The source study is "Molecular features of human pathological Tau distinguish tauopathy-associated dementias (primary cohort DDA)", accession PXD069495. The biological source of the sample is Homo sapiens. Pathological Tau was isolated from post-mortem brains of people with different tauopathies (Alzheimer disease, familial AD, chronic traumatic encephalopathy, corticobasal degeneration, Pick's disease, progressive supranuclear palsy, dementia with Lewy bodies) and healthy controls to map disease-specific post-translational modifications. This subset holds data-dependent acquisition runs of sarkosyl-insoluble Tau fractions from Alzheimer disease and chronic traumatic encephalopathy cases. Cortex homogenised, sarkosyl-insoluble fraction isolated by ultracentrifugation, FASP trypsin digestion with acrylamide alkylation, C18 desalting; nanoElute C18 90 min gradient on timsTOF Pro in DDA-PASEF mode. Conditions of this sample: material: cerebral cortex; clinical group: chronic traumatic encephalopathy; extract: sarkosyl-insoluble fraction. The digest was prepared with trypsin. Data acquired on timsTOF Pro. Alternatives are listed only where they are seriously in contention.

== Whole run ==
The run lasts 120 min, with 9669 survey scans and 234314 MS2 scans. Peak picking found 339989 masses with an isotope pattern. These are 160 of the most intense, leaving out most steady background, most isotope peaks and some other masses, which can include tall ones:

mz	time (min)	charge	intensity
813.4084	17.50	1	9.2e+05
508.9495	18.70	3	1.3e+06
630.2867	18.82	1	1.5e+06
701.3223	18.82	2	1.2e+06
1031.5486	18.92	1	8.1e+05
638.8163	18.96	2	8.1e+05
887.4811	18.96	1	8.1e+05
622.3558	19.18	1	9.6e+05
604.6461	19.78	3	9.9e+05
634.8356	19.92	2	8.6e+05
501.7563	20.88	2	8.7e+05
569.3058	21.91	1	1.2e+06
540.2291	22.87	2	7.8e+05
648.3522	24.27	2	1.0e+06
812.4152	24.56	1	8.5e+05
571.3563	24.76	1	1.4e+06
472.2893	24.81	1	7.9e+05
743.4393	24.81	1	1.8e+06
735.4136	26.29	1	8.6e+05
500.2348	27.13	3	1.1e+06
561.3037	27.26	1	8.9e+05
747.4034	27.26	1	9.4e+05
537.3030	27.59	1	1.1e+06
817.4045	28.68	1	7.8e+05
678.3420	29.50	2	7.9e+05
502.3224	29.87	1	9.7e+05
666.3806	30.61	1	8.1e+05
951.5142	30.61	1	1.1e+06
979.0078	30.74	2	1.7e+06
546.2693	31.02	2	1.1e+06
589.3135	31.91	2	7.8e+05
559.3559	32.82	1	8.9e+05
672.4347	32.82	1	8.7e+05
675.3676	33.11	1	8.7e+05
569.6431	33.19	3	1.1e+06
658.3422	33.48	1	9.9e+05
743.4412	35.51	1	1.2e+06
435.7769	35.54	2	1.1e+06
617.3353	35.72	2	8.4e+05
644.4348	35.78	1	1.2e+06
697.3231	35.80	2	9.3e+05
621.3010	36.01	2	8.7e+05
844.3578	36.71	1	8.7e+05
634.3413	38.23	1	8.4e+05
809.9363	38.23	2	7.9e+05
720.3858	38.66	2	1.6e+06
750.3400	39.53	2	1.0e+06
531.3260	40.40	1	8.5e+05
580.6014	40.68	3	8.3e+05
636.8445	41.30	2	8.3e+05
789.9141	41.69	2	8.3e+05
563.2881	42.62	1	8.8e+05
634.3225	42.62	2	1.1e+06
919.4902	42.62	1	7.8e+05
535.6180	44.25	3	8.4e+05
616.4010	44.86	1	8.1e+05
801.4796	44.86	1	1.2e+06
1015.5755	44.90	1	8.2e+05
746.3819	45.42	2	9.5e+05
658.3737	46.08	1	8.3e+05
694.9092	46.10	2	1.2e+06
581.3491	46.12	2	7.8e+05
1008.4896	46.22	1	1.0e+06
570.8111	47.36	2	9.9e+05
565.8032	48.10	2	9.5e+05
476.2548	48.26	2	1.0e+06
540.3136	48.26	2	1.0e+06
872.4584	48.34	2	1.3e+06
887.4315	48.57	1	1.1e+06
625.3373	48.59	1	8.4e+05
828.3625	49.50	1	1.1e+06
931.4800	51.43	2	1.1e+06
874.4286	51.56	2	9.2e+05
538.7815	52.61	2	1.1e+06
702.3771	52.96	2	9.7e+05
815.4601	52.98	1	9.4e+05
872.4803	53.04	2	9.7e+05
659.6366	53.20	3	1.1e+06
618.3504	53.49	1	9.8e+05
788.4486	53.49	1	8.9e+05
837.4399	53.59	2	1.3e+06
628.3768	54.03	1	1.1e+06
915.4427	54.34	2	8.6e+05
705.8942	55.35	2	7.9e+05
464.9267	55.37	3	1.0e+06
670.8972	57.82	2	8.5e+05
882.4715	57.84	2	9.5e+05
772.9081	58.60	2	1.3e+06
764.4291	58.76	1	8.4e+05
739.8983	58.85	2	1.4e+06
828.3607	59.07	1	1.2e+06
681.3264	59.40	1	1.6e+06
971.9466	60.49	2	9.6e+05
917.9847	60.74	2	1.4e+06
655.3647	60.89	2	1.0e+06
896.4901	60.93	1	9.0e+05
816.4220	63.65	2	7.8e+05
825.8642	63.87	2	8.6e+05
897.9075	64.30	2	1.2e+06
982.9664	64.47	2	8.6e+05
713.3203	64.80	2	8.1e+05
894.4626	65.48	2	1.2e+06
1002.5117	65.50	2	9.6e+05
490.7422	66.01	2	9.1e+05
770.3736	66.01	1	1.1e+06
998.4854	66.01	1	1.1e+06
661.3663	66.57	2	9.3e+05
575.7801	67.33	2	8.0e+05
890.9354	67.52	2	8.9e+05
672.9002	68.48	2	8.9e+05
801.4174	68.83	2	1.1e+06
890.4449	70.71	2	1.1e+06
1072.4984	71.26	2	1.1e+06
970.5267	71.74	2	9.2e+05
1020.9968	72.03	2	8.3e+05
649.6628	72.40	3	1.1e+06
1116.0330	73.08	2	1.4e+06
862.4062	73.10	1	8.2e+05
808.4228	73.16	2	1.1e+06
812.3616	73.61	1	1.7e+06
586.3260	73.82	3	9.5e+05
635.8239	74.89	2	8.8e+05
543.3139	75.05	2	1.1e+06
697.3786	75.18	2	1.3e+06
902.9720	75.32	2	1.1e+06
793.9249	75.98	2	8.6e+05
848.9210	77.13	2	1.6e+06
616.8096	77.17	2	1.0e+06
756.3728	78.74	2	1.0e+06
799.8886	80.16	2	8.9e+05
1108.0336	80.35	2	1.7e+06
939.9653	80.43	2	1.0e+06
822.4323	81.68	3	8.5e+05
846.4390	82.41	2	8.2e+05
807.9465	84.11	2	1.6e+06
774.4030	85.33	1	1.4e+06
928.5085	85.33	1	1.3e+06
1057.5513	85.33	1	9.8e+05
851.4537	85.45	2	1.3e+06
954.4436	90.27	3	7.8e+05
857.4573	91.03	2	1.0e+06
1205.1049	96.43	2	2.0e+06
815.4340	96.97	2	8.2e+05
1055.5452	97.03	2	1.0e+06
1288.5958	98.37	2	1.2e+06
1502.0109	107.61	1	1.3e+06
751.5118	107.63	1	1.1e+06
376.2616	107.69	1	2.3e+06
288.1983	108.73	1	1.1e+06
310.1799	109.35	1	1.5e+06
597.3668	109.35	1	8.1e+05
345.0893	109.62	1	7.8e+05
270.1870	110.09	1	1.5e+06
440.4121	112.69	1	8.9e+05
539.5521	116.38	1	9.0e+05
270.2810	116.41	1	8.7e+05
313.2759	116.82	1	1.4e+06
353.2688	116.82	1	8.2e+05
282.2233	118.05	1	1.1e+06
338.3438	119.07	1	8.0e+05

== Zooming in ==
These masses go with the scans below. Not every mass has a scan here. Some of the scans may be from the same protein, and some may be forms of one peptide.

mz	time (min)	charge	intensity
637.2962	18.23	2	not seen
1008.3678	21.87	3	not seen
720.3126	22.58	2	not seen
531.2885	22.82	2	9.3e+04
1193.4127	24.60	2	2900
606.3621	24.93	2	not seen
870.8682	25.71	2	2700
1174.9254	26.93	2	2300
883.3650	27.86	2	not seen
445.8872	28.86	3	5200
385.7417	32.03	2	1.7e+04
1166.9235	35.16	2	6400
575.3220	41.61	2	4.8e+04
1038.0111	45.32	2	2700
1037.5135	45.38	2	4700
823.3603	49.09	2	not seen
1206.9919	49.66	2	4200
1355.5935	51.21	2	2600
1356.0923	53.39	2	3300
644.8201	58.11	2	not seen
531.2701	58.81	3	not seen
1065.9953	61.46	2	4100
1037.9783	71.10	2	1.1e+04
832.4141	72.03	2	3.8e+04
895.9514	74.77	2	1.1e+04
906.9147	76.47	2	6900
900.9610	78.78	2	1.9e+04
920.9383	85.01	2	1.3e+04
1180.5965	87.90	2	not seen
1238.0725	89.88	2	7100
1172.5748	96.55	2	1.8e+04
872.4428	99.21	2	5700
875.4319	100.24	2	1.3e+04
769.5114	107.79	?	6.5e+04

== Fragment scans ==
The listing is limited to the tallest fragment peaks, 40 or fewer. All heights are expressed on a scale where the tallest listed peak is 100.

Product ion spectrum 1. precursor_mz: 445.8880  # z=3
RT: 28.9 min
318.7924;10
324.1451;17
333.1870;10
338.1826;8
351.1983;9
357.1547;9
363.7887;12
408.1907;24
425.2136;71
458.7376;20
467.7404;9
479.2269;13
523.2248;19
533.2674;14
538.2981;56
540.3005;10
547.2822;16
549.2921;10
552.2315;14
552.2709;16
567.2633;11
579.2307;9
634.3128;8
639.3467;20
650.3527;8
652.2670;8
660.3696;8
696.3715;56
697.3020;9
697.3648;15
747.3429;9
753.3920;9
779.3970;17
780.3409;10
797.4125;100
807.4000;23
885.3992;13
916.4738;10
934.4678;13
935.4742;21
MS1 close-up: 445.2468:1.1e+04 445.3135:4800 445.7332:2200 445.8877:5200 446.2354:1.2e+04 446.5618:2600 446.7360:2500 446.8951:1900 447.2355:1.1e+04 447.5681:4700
Potential peptides:
#1 TNWHTGTISYR (confidence 99%)
Source protein: Prolow-density lipoprotein receptor-related protein 1 (LRP1, Q07954)
Ion assignments: 338.18 = y2; 425.21 = y3; 538.30 = y4; 639.35 = y5; 696.37 = y6; 797.41 = y7; 934.47 = y8; 467.74 = y8²⁺; 697.30 = b6; 408.19 = y3-NH3; 779.40 = y7-H2O; 916.47 = y8-H2O; 458.74 = y8-H2O²⁺; 552.27 = y9-NH3²⁺; 780.34 = b7-H2O; 324.15 = internal WH

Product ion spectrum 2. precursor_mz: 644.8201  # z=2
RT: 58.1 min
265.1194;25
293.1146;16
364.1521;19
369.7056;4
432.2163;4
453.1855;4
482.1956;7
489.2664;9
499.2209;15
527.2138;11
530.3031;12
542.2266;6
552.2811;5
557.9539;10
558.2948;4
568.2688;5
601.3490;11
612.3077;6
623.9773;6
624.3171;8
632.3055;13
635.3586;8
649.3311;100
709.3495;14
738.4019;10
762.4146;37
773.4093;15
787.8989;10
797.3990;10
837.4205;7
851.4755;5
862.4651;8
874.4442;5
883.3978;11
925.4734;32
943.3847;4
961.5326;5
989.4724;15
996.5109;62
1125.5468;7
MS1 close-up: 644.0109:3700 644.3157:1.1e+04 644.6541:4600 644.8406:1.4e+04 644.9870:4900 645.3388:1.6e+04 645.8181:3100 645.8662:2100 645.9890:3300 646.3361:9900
Potential peptides:
#1 YEAYLPETFR (confidence 99%)
Source protein: Stromal membrane-associated protein 2 (SMAP2, Q8WU79)
Ion assignments: 552.28 = y4; 649.33 = y5; 762.41 = y6; 925.47 = y7; 996.51 = y8; 1125.55 = y9; 293.11 = b2; 364.15 = b3; 527.21 = b4; 632.31 = y5-NH3; 265.12 = a2; 499.22 = a4

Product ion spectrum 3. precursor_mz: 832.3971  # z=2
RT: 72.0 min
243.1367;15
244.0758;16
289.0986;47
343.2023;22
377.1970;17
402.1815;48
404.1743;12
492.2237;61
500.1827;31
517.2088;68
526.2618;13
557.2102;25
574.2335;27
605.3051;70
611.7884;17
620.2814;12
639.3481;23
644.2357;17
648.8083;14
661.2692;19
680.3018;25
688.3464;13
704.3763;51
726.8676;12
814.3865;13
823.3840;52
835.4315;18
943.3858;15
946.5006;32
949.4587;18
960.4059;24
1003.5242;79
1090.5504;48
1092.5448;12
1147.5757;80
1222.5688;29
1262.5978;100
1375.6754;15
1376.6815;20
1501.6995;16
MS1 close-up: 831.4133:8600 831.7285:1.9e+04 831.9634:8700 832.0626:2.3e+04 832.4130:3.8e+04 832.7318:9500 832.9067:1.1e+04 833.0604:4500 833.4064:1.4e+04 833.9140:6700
Potential peptides:
#1 C(pam)NLDGSGLEVIDAMR (confidence 99%)
Source protein: Prolow-density lipoprotein receptor-related protein 1 (LRP1, Q07954)
Ion assignments: 377.20 = y3; 492.22 = y4; 605.31 = y5; 704.38 = y6; 946.50 = y8; 1003.52 = y9; 1090.55 = y10; 1147.58 = y11; 1262.60 = y12; 1375.68 = y13; 688.35 = y13²⁺; 289.10 = b2; 402.18 = b3; 517.21 = b4; 574.23 = b5; 661.27 = b6; 960.41 = b9; 500.18 = b4-NH3; 557.21 = b5-NH3; 644.24 = b6-NH3; 943.39 = b9-NH3; 823.38 = p-H2O²⁺; 1376.68 = y13 isotope

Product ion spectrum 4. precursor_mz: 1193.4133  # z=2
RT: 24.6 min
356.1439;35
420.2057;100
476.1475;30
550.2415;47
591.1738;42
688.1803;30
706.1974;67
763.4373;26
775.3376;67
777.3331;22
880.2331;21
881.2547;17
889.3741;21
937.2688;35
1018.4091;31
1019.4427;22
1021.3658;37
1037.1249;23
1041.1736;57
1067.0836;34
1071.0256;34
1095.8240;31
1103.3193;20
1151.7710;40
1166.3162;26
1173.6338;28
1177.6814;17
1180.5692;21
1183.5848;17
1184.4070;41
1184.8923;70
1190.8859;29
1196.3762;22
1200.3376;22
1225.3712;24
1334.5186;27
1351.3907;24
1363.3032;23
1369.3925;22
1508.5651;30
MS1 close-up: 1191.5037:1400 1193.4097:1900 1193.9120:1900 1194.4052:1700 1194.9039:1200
Potential peptides:
#1 C(pam)DGEDDC(pam)GDNSDENPEEC(pam)AR (confidence 99%)
Source protein: Prolow-density lipoprotein receptor-related protein 1 (LRP1, Q07954)
Ion assignments: 420.21 = y3; 775.34 = y6; 889.37 = y7; 1018.41 = y8; 1334.52 = y11; 476.15 = b4; 591.17 = b5; 706.20 = b6; 880.23 = b7; 937.27 = b8; 1166.32 = b10; 688.18 = b6-H2O; 1351.39 = b12-NH3; 1184.41 = p-H2O²⁺; 1184.89 = p-NH3²⁺; 356.14 = internal PEE

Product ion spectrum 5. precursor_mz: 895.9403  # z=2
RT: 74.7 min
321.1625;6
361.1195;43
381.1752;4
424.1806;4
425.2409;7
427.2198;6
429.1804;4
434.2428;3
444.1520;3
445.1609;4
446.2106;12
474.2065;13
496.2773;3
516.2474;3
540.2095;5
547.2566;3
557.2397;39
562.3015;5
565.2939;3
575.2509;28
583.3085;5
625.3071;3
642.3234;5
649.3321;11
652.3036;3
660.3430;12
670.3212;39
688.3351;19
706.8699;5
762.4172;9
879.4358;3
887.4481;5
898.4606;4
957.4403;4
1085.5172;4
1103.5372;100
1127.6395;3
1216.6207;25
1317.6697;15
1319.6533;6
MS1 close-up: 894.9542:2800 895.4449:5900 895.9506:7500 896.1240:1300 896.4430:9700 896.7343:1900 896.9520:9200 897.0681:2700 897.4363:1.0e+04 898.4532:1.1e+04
Potential peptides:
#1 C(pam)ADLTLPEDISQLC(pam)K (confidence 99%)
Source protein: TBC domain-containing protein kinase-like protein (TBCK, Q8TEA7)
Ion assignments: 321.16 = y2; 434.24 = y3; 562.30 = y4; 649.33 = y5; 762.42 = y6; 1103.54 = y9; 1216.62 = y10; 1317.67 = y11; 361.12 = b3; 474.21 = b4; 575.25 = b5; 688.34 = b6; 1085.52 = y9-H2O; 706.87 = y12-H2O²⁺; 557.24 = b5-H2O; 670.32 = b6-H2O; 547.26 = a5; 660.34 = a6

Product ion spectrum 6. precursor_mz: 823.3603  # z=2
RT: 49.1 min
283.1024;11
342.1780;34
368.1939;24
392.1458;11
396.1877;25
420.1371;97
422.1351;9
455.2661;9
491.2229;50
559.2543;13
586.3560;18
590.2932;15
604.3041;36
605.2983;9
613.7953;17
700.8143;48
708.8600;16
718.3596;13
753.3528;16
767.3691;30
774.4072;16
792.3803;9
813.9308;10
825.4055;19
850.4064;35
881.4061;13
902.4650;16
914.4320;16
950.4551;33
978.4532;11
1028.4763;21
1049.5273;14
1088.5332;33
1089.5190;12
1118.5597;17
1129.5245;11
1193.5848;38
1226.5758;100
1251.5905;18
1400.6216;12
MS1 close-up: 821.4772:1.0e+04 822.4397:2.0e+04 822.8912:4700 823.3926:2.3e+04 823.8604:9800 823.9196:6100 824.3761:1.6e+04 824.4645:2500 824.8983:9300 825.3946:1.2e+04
Potential peptides:
#1 C(pam)AC(pam)PTNFYLGSDGR (confidence 99%)
Source protein: Prolow-density lipoprotein receptor-related protein 1 (LRP1, Q07954)
Ion assignments: 491.22 = y5; 604.30 = y6; 767.37 = y7; 914.43 = y8; 1028.48 = y9; 1129.52 = y10; 1226.58 = y11; 613.80 = y11²⁺; 1400.62 = y12; 700.81 = y12²⁺; 420.14 = b3

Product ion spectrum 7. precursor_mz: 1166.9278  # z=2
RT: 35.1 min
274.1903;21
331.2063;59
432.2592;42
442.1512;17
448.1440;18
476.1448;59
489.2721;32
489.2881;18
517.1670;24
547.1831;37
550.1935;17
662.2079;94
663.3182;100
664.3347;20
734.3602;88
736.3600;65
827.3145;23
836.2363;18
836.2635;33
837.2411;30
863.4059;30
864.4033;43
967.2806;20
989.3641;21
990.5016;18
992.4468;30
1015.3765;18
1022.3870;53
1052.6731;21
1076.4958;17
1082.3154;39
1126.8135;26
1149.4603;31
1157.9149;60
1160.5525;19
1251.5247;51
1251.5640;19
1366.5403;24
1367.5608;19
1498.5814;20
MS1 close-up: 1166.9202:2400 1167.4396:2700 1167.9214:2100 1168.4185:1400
Potential peptides:
#1 C(pam)DADADC(pam)MDGSDEEAC(pam)GTGVR (confidence 99%)
Source protein: Prolow-density lipoprotein receptor-related protein 1 (LRP1, Q07954)
Ion assignments: 274.19 = y2; 331.21 = y3; 432.26 = y4; 489.27 = y5; 663.32 = y6; 734.36 = y7; 863.41 = y8; 992.45 = y9; 1251.52 = y12; 1366.54 = y13; 1022.39 = y19²⁺; 476.14 = b4; 547.18 = b5; 662.21 = b6; 836.26 = b7; 967.28 = b8; 1082.32 = b9; 827.31 = y15-H2O²⁺; 1157.91 = p-H2O²⁺

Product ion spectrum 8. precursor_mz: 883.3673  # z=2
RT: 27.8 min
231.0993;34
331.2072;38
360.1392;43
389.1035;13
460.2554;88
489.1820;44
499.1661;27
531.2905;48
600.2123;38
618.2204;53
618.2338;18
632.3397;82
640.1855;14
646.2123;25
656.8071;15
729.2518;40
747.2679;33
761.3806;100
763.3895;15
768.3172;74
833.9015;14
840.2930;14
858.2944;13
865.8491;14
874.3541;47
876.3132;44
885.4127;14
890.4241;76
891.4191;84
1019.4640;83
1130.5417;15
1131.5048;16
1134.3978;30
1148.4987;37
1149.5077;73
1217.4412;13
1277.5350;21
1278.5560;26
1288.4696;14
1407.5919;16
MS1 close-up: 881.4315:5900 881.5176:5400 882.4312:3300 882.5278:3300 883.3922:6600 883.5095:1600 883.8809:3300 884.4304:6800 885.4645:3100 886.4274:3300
Potential peptides:
#1 TEEEEEEEETAEVGR (confidence 99%)
Source protein: IQ motif and SEC7 domain-containing protein 3 (IQSEC3, Q9UPP2)
Ion assignments: 331.21 = y3; 460.26 = y4; 531.29 = y5; 632.34 = y6; 761.38 = y7; 890.42 = y8; 1019.46 = y9; 1148.50 = y10; 1277.54 = y11; 768.32 = y13²⁺; 231.10 = b2; 360.14 = b3; 489.18 = b4; 618.22 = b5; 747.27 = b6; 876.31 = b7; 1134.40 = b9; 600.21 = b5-H2O; 729.25 = b6-H2O; 858.29 = b7-H2O; 1217.44 = b10-H2O; 1288.47 = b11-H2O; 874.35 = p-H2O²⁺

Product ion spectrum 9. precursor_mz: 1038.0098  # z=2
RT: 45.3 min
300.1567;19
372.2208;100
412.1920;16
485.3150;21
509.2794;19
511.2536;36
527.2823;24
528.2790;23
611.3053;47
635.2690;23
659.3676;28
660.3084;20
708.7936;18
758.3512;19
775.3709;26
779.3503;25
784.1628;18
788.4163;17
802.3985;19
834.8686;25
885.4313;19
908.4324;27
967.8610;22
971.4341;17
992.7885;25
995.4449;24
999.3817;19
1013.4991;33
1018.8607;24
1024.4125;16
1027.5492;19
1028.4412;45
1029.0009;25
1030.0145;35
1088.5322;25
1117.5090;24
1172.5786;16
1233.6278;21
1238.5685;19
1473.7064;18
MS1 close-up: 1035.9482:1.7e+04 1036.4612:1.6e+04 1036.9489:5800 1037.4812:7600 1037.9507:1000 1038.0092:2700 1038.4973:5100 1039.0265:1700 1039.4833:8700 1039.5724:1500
Potential peptides:
#1 QLGEVTEQTEGTAAC(pam)IPQK via the M+1 peak (confidence 40%)
#2 another sequence or form (confidence 60%)
Source protein: Next to BRCA1 gene 1 protein (NBR1, Q14596), if the peptide is right
Ion assignments: 372.22 = y3; 485.32 = y4; 659.37 = y5; 1088.53 = y10; 527.28 = b5; 885.43 = b8; 1172.58 = y11-NH3; 908.43 = y17-NH3²⁺; 509.28 = b5-H2O; 611.31 = b6-NH3; 1029.00 = p-NH3²⁺; 300.16 = internal LGE

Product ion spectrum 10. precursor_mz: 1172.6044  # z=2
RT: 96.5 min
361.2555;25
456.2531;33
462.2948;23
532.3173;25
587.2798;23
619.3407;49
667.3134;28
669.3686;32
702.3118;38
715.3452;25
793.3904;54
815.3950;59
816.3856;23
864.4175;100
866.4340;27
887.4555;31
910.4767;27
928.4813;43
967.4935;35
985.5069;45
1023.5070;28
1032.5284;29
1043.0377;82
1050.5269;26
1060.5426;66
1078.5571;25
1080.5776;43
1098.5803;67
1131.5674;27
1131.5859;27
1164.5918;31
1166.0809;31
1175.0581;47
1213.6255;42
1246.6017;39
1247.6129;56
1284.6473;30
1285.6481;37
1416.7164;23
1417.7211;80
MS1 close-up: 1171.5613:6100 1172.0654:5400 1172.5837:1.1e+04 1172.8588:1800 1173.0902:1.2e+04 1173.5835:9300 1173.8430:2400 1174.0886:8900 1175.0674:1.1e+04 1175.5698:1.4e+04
Potential peptides:
#1 STAPVMDLLGLDAPVAC(pam)SIANSK (confidence 99%)
Source protein: Stromal membrane-associated protein 2 (SMAP2, Q8WU79)
Ion assignments: 532.32 = y5; 619.34 = y6; 793.39 = y7; 864.42 = y8; 1060.54 = y10; 1131.59 = y11; 1246.60 = y12; 1416.72 = y14; 1043.04 = y20²⁺; 1078.56 = y21²⁺; 456.25 = b5; 587.28 = b6; 702.31 = b7; 815.40 = b8; 928.48 = b9; 985.51 = b10; 1098.58 = b11; 1213.63 = b12; 1284.65 = b13; 910.48 = b9-H2O; 967.49 = b10-H2O; 1080.58 = b11-H2O; 1247.61 = y12 isotope; 1285.65 = b13 isotope

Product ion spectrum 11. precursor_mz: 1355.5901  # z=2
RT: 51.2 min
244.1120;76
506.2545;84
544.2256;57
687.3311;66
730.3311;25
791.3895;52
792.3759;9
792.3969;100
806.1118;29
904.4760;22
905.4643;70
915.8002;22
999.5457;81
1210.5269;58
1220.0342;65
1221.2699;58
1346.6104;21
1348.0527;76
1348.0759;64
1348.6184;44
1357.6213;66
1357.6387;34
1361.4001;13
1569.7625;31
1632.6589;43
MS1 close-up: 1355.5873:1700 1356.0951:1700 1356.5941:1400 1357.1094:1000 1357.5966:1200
Potential peptides:
#1 GTNPC(pam)SVNNGDC(pam)SQLC(pam)LPTSETTR (confidence 90%)
Source protein: Prolow-density lipoprotein receptor-related protein 1 (LRP1, Q07954)
Ion assignments: 506.25 = y4; 791.39 = y7; 904.48 = y8; 544.23 = b5; 730.33 = b7; 1632.66 = b15; 1210.53 = y21-H2O²⁺; 1346.61 = p-H2O²⁺

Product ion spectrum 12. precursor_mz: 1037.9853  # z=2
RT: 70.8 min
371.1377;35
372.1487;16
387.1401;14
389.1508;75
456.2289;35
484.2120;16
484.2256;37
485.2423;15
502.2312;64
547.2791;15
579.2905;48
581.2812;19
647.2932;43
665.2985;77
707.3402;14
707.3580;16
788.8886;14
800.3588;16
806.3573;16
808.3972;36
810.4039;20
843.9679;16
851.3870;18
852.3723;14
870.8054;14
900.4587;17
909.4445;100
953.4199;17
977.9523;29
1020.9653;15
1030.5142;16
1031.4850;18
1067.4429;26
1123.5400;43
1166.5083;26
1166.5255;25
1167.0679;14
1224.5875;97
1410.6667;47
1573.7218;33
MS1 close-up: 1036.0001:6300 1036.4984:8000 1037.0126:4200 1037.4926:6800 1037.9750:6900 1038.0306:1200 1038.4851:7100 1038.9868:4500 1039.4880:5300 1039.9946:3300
Potential peptides:
#1 EQMIYWTDVTTQGSM(ox)IR (confidence 99%)
Source protein: Prolow-density lipoprotein receptor-related protein 1 (LRP1, Q07954)
Ion assignments: 579.29 = y5; 707.36 = y6; 808.40 = y7; 909.44 = y8; 1123.54 = y10; 1224.59 = y11; 1410.67 = y12; 1573.72 = y13; 389.15 = b3; 502.23 = b4; 665.30 = b5; 851.39 = b6; 1067.44 = b8; 1166.53 = b9; 371.14 = b3-H2O; 484.23 = b4-H2O; 647.29 = b5-H2O

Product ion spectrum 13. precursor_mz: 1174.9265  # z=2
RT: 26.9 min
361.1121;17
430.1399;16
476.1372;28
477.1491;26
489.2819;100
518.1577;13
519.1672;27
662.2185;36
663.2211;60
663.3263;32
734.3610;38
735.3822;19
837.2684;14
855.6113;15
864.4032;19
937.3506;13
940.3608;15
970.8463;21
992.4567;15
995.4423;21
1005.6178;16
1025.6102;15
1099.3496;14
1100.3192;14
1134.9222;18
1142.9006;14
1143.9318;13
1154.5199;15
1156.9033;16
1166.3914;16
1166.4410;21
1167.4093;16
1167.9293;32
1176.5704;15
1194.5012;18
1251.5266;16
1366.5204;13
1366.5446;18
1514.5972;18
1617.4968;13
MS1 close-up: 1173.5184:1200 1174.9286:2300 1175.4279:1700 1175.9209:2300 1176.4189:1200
Compared with scan 7, the neutral mass is about 16.00 Da heavier. Recurring here: that scan's b4, b6, y5, y6, y7, y9, y12 and y13.
Potential peptides:
#1 C(pam)DADADC(pam)M(ox)DGSDEEAC(pam)GTGVR (confidence 99%)
Source protein: Prolow-density lipoprotein receptor-related protein 1 (LRP1, Q07954)
Ion assignments: 489.28 = y5; 663.33 = y6; 734.36 = y7; 992.46 = y9; 1194.50 = y11; 1251.53 = y12; 1366.54 = y13; 937.35 = y17²⁺; 361.11 = b3; 476.14 = b4; 662.22 = b6; 1166.39 = p-NH3²⁺

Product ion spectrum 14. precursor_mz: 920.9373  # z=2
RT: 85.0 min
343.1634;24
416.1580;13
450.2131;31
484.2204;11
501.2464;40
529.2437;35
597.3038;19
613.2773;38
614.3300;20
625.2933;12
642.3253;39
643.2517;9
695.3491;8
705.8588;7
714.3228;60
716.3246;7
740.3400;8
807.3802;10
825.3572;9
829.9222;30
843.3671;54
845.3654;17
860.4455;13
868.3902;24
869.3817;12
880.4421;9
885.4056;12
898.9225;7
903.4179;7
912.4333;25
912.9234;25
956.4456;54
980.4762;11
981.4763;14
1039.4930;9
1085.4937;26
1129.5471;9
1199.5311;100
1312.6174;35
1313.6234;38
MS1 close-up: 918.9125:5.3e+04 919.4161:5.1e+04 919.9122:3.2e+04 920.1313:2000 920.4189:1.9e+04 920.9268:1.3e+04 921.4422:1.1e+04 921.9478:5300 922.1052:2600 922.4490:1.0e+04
Potential peptides:
#1 LDNWLNELETYC(pam)TR (confidence 99%)
Source protein: Ras-related protein Rab-18 (RAB18, Q9NP72)
Ion assignments: 450.21 = y3; 613.28 = y4; 714.32 = y5; 843.37 = y6; 956.45 = y7; 1085.49 = y8; 1199.53 = y9; 1312.62 = y10; 343.16 = b3; 529.24 = b4; 642.33 = b5; 885.41 = b7; 825.36 = y6-H2O; 625.29 = b5-NH3; 868.39 = b7-NH3; 980.48 = b8-H2O; 981.48 = b8-NH3; 501.25 = a4; 614.33 = a5; 416.16 = internal DNW; 1313.62 = y10 isotope

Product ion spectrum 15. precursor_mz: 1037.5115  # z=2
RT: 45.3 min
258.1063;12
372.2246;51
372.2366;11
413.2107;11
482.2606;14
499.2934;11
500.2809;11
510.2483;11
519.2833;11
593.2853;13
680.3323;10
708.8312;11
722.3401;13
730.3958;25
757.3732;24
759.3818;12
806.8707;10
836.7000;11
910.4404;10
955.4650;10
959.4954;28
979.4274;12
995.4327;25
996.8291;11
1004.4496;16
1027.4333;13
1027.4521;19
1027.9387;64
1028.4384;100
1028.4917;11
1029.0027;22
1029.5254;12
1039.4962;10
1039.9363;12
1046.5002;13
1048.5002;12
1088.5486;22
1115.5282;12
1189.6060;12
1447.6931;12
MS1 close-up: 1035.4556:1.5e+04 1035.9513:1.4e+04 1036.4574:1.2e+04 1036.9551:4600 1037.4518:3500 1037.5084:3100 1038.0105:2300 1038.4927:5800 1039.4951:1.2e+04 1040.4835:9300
Potential peptides:
#1 QLGEVTEQTEGTAAC(pam)IPQK (confidence 90%)
Source protein: Next to BRCA1 gene 1 protein (NBR1, Q14596)
Ion assignments: 372.22 = y3; 730.40 = y6; 959.50 = y9; 1088.55 = y10; 1189.61 = y11; 757.37 = b7; 1115.53 = b10; 510.25 = b5-NH3; 1028.49 = p-H2O²⁺; 1029.00 = p-NH3²⁺

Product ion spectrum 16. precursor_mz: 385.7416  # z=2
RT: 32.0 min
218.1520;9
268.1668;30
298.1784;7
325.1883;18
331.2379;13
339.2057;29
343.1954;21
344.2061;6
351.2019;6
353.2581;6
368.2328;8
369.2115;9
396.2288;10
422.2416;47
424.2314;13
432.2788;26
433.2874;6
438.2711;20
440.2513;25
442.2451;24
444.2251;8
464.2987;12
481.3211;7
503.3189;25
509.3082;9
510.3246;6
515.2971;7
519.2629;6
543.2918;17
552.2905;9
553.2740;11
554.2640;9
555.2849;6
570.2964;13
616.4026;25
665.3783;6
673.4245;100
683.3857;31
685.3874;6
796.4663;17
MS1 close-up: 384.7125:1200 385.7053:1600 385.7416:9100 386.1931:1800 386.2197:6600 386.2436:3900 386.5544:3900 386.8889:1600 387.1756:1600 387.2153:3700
Potential peptides:
#1 PGLATIAK (confidence 99%)
Source protein: Gamma-aminobutyric acid receptor subunit alpha-1 (GABRA1, P14867)
Ion assignments: 218.15 = y2; 331.24 = y3; 432.28 = y4; 503.32 = y5; 616.40 = y6; 673.42 = y7; 268.17 = b3; 339.21 = b4; 440.25 = b5; 422.24 = b5-H2O; 343.20 = internal GLAT

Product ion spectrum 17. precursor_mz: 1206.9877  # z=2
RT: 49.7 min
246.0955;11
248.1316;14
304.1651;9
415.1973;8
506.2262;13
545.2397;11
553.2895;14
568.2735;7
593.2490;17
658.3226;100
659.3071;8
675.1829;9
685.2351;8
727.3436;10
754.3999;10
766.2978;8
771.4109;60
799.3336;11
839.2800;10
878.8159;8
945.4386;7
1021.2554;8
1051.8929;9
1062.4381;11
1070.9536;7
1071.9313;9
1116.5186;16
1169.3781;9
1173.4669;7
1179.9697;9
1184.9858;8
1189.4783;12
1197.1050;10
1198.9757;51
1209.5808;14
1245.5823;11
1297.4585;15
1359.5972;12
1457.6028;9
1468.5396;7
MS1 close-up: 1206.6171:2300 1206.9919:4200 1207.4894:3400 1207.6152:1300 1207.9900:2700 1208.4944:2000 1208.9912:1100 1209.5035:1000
Potential peptides:
#1 C(pam)VAEALLC(pam)NGQDDC(pam)GDSSDER (confidence 99%)
Source protein: Prolow-density lipoprotein receptor-related protein 1 (LRP1, Q07954)
Ion assignments: 304.17 = y2; 506.23 = y4; 593.25 = y5; 1169.38 = y10; 1297.46 = y11; 1468.54 = y13; 545.24 = b5; 658.32 = b6; 771.41 = b7; 945.44 = b8; 1116.52 = b10; 1359.60 = b12; 1457.60 = b13-NH3

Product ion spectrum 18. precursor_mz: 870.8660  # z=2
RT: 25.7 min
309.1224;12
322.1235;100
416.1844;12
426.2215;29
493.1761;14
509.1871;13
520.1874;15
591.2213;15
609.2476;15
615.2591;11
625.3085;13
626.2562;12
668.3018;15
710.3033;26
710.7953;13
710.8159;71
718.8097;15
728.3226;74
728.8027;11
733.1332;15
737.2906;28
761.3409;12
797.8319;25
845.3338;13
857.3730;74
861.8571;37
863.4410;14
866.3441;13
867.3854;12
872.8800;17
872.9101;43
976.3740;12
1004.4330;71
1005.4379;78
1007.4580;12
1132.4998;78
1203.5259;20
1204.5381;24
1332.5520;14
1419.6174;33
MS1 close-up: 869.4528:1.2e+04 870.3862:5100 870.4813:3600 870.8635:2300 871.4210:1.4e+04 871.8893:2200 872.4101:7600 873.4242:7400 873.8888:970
Potential peptides:
#1 FC(pam)SEAQFEC(pam)QNHR (confidence 99%)
Source protein: Prolow-density lipoprotein receptor-related protein 1 (LRP1, Q07954)
Ion assignments: 426.22 = y3; 728.32 = y5; 857.37 = y6; 1004.43 = y7; 1132.50 = y8; 1203.53 = y9; 1332.55 = y10; 1419.62 = y11; 710.30 = y11²⁺; 322.12 = b2; 737.29 = b6; 520.19 = b4-H2O; 591.22 = b5-H2O; 866.34 = b7-H2O; 861.86 = p-H2O²⁺; 1005.44 = y7 isotope; 1204.54 = y9 isotope

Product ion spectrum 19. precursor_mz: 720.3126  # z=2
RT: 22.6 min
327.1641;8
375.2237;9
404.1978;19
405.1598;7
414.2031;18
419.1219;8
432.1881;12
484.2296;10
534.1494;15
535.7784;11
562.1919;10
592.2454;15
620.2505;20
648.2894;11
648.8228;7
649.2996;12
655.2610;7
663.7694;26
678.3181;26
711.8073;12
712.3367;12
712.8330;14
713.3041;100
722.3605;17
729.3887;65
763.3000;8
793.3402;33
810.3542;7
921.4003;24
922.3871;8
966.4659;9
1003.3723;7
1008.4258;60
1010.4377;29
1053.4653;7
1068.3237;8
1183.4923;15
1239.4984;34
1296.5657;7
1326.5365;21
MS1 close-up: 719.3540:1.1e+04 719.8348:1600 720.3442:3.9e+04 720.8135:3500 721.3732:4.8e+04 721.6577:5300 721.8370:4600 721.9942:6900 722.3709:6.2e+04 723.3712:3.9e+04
Potential peptides:
#1 LSGC(pam)SQDC(pam)EDLK (confidence 99%)
Source protein: Prolow-density lipoprotein receptor-related protein 1 (LRP1, Q07954)
Ion assignments: 375.22 = y3; 678.32 = y5; 793.34 = y6; 921.40 = y7; 1008.43 = y8; 1239.50 = y10; 620.25 = y10²⁺; 1326.54 = y11; 663.77 = y11²⁺; 432.19 = b4; 655.26 = y11-NH3²⁺; 404.20 = a4; 711.81 = p-NH3²⁺; 419.12 = internal DC(pam)E; 534.15 = internal DC(pam)ED

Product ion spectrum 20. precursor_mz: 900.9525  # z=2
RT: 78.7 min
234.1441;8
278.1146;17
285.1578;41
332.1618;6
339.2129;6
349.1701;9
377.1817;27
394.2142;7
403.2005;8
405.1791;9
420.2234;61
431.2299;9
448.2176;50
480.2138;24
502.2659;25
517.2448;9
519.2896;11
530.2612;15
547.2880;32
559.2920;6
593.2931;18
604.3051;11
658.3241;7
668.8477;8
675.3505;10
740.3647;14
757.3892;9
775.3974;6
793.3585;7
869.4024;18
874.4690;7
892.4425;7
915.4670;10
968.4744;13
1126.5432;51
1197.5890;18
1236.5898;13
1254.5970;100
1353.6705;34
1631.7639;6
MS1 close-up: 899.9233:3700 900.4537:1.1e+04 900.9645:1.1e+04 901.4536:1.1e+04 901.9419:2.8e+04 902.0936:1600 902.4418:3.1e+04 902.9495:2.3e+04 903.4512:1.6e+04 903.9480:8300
Potential peptides:
#1 AVNYVGAGTVEFIMDSK (confidence 99%)
Source protein: Methylcrotonoyl-CoA carboxylase subunit alpha, mitochondrial (MCCC1, Q96RQ3)
Ion assignments: 234.14 = y2; 349.17 = y3; 480.21 = y4; 593.29 = y5; 740.36 = y6; 869.40 = y7; 968.47 = y8; 1126.54 = y10; 1197.59 = y11; 1254.60 = y12; 1353.67 = y13; 285.16 = b3; 448.22 = b4; 547.29 = b5; 604.31 = b6; 675.35 = b7; 1236.59 = y12-H2O; 530.26 = b5-NH3; 658.32 = b7-NH3; 915.47 = b10-NH3; 420.22 = a4; 519.29 = a5; 892.44 = p-NH3²⁺; 278.11 = internal NY; 377.18 = internal VNY

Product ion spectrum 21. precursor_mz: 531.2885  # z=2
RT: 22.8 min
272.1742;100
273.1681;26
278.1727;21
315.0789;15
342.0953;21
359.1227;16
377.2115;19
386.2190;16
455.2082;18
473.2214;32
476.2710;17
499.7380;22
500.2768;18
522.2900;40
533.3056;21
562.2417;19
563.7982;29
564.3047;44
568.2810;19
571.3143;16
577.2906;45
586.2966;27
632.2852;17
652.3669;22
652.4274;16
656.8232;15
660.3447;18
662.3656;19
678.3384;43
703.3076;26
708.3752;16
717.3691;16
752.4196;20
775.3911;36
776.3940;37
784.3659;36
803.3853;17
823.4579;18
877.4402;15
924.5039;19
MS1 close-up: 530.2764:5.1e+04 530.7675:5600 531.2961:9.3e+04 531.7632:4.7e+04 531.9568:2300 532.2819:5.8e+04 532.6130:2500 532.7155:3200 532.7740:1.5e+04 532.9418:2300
Potential peptides:
#1 HTAYISELK (confidence 99%)
Source protein: Janus kinase and microtubule-interacting protein 1 (JAKMIP1, Q96N16)
Ion assignments: 476.27 = y4; 752.42 = y6; 823.46 = y7; 924.50 = y8; 586.30 = b5; 455.21 = b4-H2O; 784.37 = b7-H2O

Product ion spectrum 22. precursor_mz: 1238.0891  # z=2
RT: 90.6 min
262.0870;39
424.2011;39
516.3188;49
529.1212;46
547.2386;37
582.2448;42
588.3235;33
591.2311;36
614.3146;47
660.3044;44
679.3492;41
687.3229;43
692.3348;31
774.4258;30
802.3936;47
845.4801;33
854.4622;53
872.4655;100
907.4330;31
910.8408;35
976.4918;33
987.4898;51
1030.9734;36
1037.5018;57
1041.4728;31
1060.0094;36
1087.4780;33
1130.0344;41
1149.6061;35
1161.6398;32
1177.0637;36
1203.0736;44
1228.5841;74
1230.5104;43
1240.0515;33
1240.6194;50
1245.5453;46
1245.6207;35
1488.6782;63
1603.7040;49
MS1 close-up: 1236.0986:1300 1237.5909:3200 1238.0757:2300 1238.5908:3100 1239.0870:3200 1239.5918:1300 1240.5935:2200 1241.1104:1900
Potential peptides:
#1 VWC(pam)SIIVDPFPSEESPDNIEK (confidence 90%)
Source protein: Next to BRCA1 gene 1 protein (NBR1, Q14596)
Ion assignments: 802.39 = y7; 1488.68 = y13; 1603.70 = y14; 547.24 = b4; 872.47 = b7; 987.49 = b8; 854.46 = b7-H2O

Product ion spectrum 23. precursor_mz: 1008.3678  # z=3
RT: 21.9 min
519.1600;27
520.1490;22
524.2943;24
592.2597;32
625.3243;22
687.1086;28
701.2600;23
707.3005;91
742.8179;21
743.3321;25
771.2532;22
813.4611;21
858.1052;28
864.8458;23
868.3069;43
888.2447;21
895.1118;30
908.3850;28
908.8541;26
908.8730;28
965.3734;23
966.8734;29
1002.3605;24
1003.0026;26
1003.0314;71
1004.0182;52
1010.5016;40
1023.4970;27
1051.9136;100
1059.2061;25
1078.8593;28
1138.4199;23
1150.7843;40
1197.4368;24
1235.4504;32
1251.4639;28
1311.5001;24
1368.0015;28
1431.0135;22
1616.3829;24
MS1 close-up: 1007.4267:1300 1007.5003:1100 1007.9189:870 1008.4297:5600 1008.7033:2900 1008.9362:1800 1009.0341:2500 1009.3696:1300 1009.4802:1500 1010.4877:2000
Potential peptides:
#1 C(pam)DNDNDC(pam)GDNSDEAGC(pam)SHSC(pam)SSTQFK (confidence 90%)
Source protein: Prolow-density lipoprotein receptor-related protein 1 (LRP1, Q07954)
Ion assignments: 707.30 = y12²⁺; 742.82 = y13²⁺; 864.85 = y15²⁺; 908.39 = y16²⁺; 965.37 = y17²⁺; 1138.42 = y20²⁺; 519.16 = b4; 1002.36 = p-H2O³⁺

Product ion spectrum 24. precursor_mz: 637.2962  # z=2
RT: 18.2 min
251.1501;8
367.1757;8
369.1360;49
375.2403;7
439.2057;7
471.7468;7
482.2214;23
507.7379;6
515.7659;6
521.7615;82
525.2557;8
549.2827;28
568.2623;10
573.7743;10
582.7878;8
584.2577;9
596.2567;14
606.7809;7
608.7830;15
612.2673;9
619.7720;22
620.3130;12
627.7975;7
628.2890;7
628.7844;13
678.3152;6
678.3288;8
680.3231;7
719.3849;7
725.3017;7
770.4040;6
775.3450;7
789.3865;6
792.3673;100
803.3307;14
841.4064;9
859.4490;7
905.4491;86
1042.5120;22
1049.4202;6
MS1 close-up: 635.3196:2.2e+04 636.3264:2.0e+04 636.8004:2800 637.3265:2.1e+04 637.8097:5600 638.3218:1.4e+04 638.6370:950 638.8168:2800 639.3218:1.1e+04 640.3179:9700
Potential peptides:
#1 GC(pam)HINEC(pam)LSR (confidence 99%)
Source protein: Prolow-density lipoprotein receptor-related protein 1 (LRP1, Q07954)
Ion assignments: 375.24 = y3; 549.28 = y4; 678.33 = y5; 792.37 = y6; 905.45 = y7; 1042.51 = y8; 521.76 = y8²⁺; 608.78 = y9²⁺; 369.14 = b3; 482.22 = b4; 596.26 = b5; 725.30 = b6; 775.35 = y6-NH3; 628.29 = p-H2O²⁺; 628.78 = p-NH3²⁺; 251.15 = internal HI

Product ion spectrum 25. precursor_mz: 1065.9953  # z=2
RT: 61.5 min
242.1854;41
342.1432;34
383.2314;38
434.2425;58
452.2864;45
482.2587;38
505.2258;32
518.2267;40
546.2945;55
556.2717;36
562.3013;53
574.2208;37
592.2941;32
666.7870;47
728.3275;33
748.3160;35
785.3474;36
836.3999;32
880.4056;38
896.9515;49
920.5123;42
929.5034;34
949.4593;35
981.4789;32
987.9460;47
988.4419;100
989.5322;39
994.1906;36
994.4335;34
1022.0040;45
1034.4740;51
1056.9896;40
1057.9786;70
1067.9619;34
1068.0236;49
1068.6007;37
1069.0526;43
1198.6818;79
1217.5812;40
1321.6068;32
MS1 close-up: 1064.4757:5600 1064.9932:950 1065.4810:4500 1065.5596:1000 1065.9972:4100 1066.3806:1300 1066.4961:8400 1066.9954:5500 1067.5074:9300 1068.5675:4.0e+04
Potential peptides:
#1 GVPVVEGYHGEDQSDQC(pam)LK (confidence 60%)
#2 another sequence or form (confidence 40%)
Source protein: Methylcrotonoyl-CoA carboxylase subunit alpha, mitochondrial (MCCC1, Q96RQ3), if the peptide is right
Ion assignments: 434.24 = y3; 562.30 = y4; 987.95 = y17²⁺; 452.29 = b5; 785.35 = b15²⁺; 242.19 = y2-H2O; 1056.99 = p-H2O²⁺; 988.44 = y17²⁺ isotope

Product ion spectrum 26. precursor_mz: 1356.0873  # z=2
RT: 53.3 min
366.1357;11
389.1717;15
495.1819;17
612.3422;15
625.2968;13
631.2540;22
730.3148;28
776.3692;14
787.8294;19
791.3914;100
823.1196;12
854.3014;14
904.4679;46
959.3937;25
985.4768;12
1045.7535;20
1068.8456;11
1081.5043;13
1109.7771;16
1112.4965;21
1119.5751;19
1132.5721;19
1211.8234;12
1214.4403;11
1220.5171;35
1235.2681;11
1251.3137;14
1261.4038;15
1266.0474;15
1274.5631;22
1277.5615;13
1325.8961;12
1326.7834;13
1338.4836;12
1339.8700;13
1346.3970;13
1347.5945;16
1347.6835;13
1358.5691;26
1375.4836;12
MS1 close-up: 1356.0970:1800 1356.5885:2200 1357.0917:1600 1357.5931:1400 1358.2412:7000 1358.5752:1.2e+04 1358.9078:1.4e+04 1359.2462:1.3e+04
Compared with scan 11, this peptide measures about 0.99 Da heavier. The peaks in common include scan 11's b7, y7 and y8.
Potential peptides:
#1 GTNPC(pam)SVNN(deam)GDC(pam)SQLC(pam)LPTSETTR (confidence 50%)
#2 another sequence or form (confidence 50%)
Source protein: Prolow-density lipoprotein receptor-related protein 1 (LRP1, Q07954), if the peptide is right
Ion assignments: 791.39 = y7; 904.47 = y8; 631.25 = b6; 730.31 = b7; 959.39 = b9; 1375.48 = b13-NH3; 1347.59 = p-NH3²⁺

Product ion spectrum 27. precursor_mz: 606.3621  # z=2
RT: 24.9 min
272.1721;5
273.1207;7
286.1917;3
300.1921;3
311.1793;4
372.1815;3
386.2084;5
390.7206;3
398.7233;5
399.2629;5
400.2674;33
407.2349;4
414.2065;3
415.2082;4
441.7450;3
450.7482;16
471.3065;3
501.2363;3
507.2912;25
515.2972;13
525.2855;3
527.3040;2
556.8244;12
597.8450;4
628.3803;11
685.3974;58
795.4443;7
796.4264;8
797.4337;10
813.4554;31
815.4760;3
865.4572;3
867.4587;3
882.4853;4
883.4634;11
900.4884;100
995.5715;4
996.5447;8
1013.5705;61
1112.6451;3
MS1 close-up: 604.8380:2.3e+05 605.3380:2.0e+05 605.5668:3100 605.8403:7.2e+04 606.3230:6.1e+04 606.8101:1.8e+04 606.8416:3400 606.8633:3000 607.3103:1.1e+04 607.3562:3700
Potential peptides:
#1 VVISQGLDKPR (confidence 99%)
Source protein: Prolow-density lipoprotein receptor-related protein 1 (LRP1, Q07954)
Ion assignments: 272.17 = y2; 400.27 = y3; 515.30 = y4; 628.38 = y5; 685.40 = y6; 813.46 = y7; 407.23 = y7²⁺; 900.49 = y8; 450.75 = y8²⁺; 1013.57 = y9; 507.29 = y9²⁺; 1112.65 = y10; 556.82 = y10²⁺; 399.26 = b4; 795.44 = y7-H2O; 796.43 = y7-NH3; 398.72 = y7-NH3²⁺; 882.49 = y8-H2O; 883.46 = y8-NH3; 441.75 = y8-H2O²⁺; 995.57 = y9-H2O; 996.54 = y9-NH3; 597.85 = p-NH3²⁺; 273.12 = internal SQG; 300.19 = internal VIS

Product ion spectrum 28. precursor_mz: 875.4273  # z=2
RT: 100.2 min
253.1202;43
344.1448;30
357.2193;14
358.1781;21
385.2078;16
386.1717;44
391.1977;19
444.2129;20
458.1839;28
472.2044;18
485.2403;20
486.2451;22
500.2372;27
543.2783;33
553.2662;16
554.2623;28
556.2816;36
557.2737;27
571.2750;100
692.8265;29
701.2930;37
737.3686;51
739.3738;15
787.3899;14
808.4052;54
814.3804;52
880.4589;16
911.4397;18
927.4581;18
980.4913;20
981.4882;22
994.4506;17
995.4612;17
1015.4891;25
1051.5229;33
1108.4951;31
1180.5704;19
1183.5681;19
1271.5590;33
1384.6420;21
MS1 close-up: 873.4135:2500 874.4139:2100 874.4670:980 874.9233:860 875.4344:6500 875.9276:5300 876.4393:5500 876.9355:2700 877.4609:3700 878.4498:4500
Potential peptides:
#1 GVDLDAPYYNYIISF (confidence 99%)
Source protein: Prolow-density lipoprotein receptor-related protein 1 (LRP1, Q07954)
Ion assignments: 253.12 = y2; 385.21 = b4; 500.24 = b5; 571.28 = b6; 994.45 = b9; 1108.50 = b10; 1271.56 = b11; 1384.64 = b12; 739.37 = y6-NH3; 553.27 = b6-H2O; 543.28 = a6; 344.14 = internal DLD; 391.20 = internal NYI; 554.26 = internal YNYI; 701.29 = internal PYYNY; 814.38 = internal PYYNYI; 995.46 = b9 isotope

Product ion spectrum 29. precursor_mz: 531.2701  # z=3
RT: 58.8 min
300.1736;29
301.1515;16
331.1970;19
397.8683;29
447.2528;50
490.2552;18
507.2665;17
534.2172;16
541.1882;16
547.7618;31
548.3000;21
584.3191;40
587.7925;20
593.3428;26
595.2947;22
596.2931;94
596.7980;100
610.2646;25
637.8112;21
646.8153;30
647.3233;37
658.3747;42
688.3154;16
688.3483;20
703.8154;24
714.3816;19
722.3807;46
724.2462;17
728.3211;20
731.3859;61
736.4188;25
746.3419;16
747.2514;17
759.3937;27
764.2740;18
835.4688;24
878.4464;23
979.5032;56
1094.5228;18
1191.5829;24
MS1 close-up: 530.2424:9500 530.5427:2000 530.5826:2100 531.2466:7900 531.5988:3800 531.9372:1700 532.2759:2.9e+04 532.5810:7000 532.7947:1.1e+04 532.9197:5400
Potential peptides:
#1 IWTPDTFFHN(deam)GKK (confidence 85%)
#2 another sequence or form (confidence 15%)
Source protein: Gamma-aminobutyric acid receptor subunit alpha-1 (GABRA1, P14867) (or a close relative)
Ion assignments: 447.25 = y4; 584.32 = y5; 731.39 = y6; 878.45 = y7; 979.50 = y8; 490.26 = y8²⁺; 1094.52 = y9; 547.76 = y9²⁺; 1191.58 = y10; 596.29 = y10²⁺; 397.87 = y10³⁺; 646.82 = y11²⁺; 300.17 = b2; 637.81 = y11-H2O²⁺; 595.29 = b5-H2O; 301.15 = internal N(deam)GK; 596.80 = y10²⁺ isotope

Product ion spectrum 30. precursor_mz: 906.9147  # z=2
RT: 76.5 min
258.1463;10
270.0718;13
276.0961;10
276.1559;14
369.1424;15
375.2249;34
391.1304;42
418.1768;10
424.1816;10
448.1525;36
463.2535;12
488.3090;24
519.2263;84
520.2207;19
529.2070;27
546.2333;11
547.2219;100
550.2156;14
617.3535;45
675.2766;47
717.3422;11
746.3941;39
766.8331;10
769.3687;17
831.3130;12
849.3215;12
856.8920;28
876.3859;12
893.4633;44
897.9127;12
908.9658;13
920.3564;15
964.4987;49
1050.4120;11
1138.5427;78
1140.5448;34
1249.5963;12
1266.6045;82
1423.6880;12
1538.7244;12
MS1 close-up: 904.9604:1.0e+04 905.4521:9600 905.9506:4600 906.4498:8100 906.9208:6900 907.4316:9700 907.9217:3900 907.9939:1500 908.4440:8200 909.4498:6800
Potential peptides:
#1 TC(pam)DGVQC(pam)AFEELVEK (confidence 99%)
Source protein: Ras-related protein Rab-18 (RAB18, Q9NP72)
Ion assignments: 276.16 = y2; 375.22 = y3; 488.31 = y4; 617.35 = y5; 746.39 = y6; 893.46 = y7; 964.50 = y8; 1138.54 = y9; 1266.60 = y10; 769.37 = y13²⁺; 276.10 = b2; 391.13 = b3; 448.15 = b4; 547.22 = b5; 675.28 = b6; 849.32 = b7; 920.36 = b8; 258.15 = y2-H2O; 1249.60 = y10-NH3; 529.21 = b5-H2O; 831.31 = b7-H2O; 1050.41 = b9-NH3; 519.23 = a5; 897.91 = p-H2O²⁺

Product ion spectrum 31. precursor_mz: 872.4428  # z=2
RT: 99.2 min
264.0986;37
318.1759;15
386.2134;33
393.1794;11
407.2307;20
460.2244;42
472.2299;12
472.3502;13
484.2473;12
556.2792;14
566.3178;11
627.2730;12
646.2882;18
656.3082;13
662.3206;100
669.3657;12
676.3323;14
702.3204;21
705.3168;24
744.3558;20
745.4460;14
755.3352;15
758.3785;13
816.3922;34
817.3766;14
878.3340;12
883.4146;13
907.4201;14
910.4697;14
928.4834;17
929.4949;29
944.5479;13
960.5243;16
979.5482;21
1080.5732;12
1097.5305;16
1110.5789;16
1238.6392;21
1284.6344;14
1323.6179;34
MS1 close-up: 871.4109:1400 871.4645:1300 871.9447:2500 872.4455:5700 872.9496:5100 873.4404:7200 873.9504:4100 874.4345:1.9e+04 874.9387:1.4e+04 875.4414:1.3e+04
Compared with scan 10, this peptide measures about 600.32 Da lighter. The peaks in common include that scan's b7, b9 and b13. Shifted by that mass: scan 10's y8 to 264.10 (y2 here), y10 to 460.22 (y4 here), y12 to 646.29 (y6 here), y14 to 816.39 (y8 here).
Potential peptides:
#1 STAPVMDLLGLDAPVAC(pam) (confidence 85%)
#2 another sequence or form (confidence 15%)
Source protein: Stromal membrane-associated protein 2 (SMAP2, Q8WU79)
Ion assignments: 264.10 = y2; 460.22 = y4; 646.29 = y6; 816.39 = y8; 702.32 = b7; 928.48 = b9; 1284.63 = b13; 910.47 = b9-H2O; 1080.57 = b11-H2O; 556.28 = internal PVMDL; 669.37 = internal PVMDLL

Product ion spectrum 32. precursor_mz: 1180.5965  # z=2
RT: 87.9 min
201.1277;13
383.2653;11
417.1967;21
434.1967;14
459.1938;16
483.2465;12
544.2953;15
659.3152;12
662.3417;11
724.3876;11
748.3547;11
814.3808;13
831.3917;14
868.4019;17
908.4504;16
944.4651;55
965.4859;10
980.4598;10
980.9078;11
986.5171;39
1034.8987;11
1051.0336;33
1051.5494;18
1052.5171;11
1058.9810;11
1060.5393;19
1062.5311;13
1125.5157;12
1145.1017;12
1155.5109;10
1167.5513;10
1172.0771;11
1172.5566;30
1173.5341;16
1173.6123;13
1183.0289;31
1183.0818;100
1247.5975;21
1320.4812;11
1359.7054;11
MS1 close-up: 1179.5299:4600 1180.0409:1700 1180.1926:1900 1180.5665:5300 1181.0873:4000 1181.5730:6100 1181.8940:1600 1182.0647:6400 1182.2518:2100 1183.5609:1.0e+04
Compared with scan 10, this peptide measures about 15.98 Da heavier. Recurring here: scan 10's y10. Moved by the same mass, divided by the ion's charge: scan 10's b8 to 831.39, b9 to 944.47, y20²⁺ to 1051.03.
Potential peptides:
#1 STAPVM(ox)DLLGLDAPVAC(pam)SIANSK (confidence 60%)
#2 another sequence or form (confidence 40%)
Source protein: Stromal membrane-associated protein 2 (SMAP2, Q8WU79), if the peptide is right
Ion assignments: 1060.54 = y10; 1359.71 = y13; 1051.03 = y20²⁺; 831.39 = b8; 944.47 = b9; 1172.08 = p-NH3²⁺

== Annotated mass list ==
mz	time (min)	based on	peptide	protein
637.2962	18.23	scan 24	GC(pam)HINEC(pam)LSR	LRP1
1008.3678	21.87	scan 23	C(pam)DNDNDC(pam)GDNSDEAGC(pam)SHSC(pam)SSTQFK	LRP1
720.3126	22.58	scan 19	LSGC(pam)SQDC(pam)EDLK	LRP1
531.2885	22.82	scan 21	HTAYISELK	JAKMIP1
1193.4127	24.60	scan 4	C(pam)DGEDDC(pam)GDNSDENPEEC(pam)AR	LRP1
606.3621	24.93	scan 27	VVISQGLDKPR	LRP1
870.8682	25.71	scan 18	FC(pam)SEAQFEC(pam)QNHR	LRP1
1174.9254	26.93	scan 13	C(pam)DADADC(pam)M(ox)DGSDEEAC(pam)GTGVR	LRP1
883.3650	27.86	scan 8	TEEEEEEEETAEVGR	IQSEC3
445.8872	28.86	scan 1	TNWHTGTISYR	LRP1
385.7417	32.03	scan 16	PGLATIAK	GABRA1
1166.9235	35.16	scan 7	C(pam)DADADC(pam)MDGSDEEAC(pam)GTGVR	LRP1
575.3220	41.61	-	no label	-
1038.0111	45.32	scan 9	QLGEVTEQTEGTAAC(pam)IPQK via the M+1 peak (only a guess)	NBR1, if the peptide is right
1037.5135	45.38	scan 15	QLGEVTEQTEGTAAC(pam)IPQK	NBR1
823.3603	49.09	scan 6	C(pam)AC(pam)PTNFYLGSDGR	LRP1
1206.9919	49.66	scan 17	C(pam)VAEALLC(pam)NGQDDC(pam)GDSSDER	LRP1
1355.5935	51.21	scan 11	GTNPC(pam)SVNNGDC(pam)SQLC(pam)LPTSETTR	LRP1
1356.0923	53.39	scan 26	GTNPC(pam)SVNN(deam)GDC(pam)SQLC(pam)LPTSETTR (uncertain)	LRP1, if the peptide is right
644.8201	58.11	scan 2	YEAYLPETFR	SMAP2
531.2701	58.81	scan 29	IWTPDTFFHN(deam)GKK	GABRA1 (or a close relative)
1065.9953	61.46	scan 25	GVPVVEGYHGEDQSDQC(pam)LK (uncertain)	MCCC1, if the peptide is right
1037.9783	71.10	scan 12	EQMIYWTDVTTQGSM(ox)IR	LRP1
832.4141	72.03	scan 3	C(pam)NLDGSGLEVIDAMR	LRP1
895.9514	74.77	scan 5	C(pam)ADLTLPEDISQLC(pam)K	TBCK
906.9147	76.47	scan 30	TC(pam)DGVQC(pam)AFEELVEK	RAB18
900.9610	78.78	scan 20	AVNYVGAGTVEFIMDSK	MCCC1
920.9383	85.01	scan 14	LDNWLNELETYC(pam)TR	RAB18
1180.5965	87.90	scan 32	STAPVM(ox)DLLGLDAPVAC(pam)SIANSK (uncertain)	SMAP2, if the peptide is right
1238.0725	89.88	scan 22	VWC(pam)SIIVDPFPSEESPDNIEK	NBR1
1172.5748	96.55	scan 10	STAPVMDLLGLDAPVAC(pam)SIANSK	SMAP2
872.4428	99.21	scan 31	STAPVMDLLGLDAPVAC(pam)	SMAP2
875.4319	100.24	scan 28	GVDLDAPYYNYIISF	LRP1
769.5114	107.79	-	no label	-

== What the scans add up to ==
- Scans 1, 3, 4, 6, 7, 11, 12, 13, 17, 18, 19, 23, 24, 27 and 28: 14 peptides of Prolow-density lipoprotein receptor-related protein 1 (LRP1, Q07954). These scans cover residues 996-1021, 1595-1609, 1769-1783, 1846-1869, 2001-2011, 2733-2745, 2917-2947, 2949-2960, 3068-3084, 3315-3328, 3632-3652, 3673-3692 and 3917-3927 of its 4544 residues. Scan 26 may belong here too.
- Scans 2, 10 and 31: 3 peptides of Stromal membrane-associated protein 2 (SMAP2, Q8WU79). These scans cover residues 93-102 and 180-202 of its 429 residues. Scan 32 may belong here too.
- Scans 14 and 30: 2 peptides of Ras-related protein Rab-18 (RAB18, Q9NP72). These scans cover residues 99-112 and 154-168 of its 206 residues.
- Scans 15 and 22: 2 peptides of Next to BRCA1 gene 1 protein (NBR1, Q14596). These scans cover residues 472-492 and 519-537 of its 966 residues. Scan 9 may belong here too.
- Scans 16 and 29: 2 peptides of Gamma-aminobutyric acid receptor subunit alpha-1 (GABRA1, P14867). These scans cover residues 121-133 and 384-391 of its 456 residues. 1 of the peptides could also come from a close relative.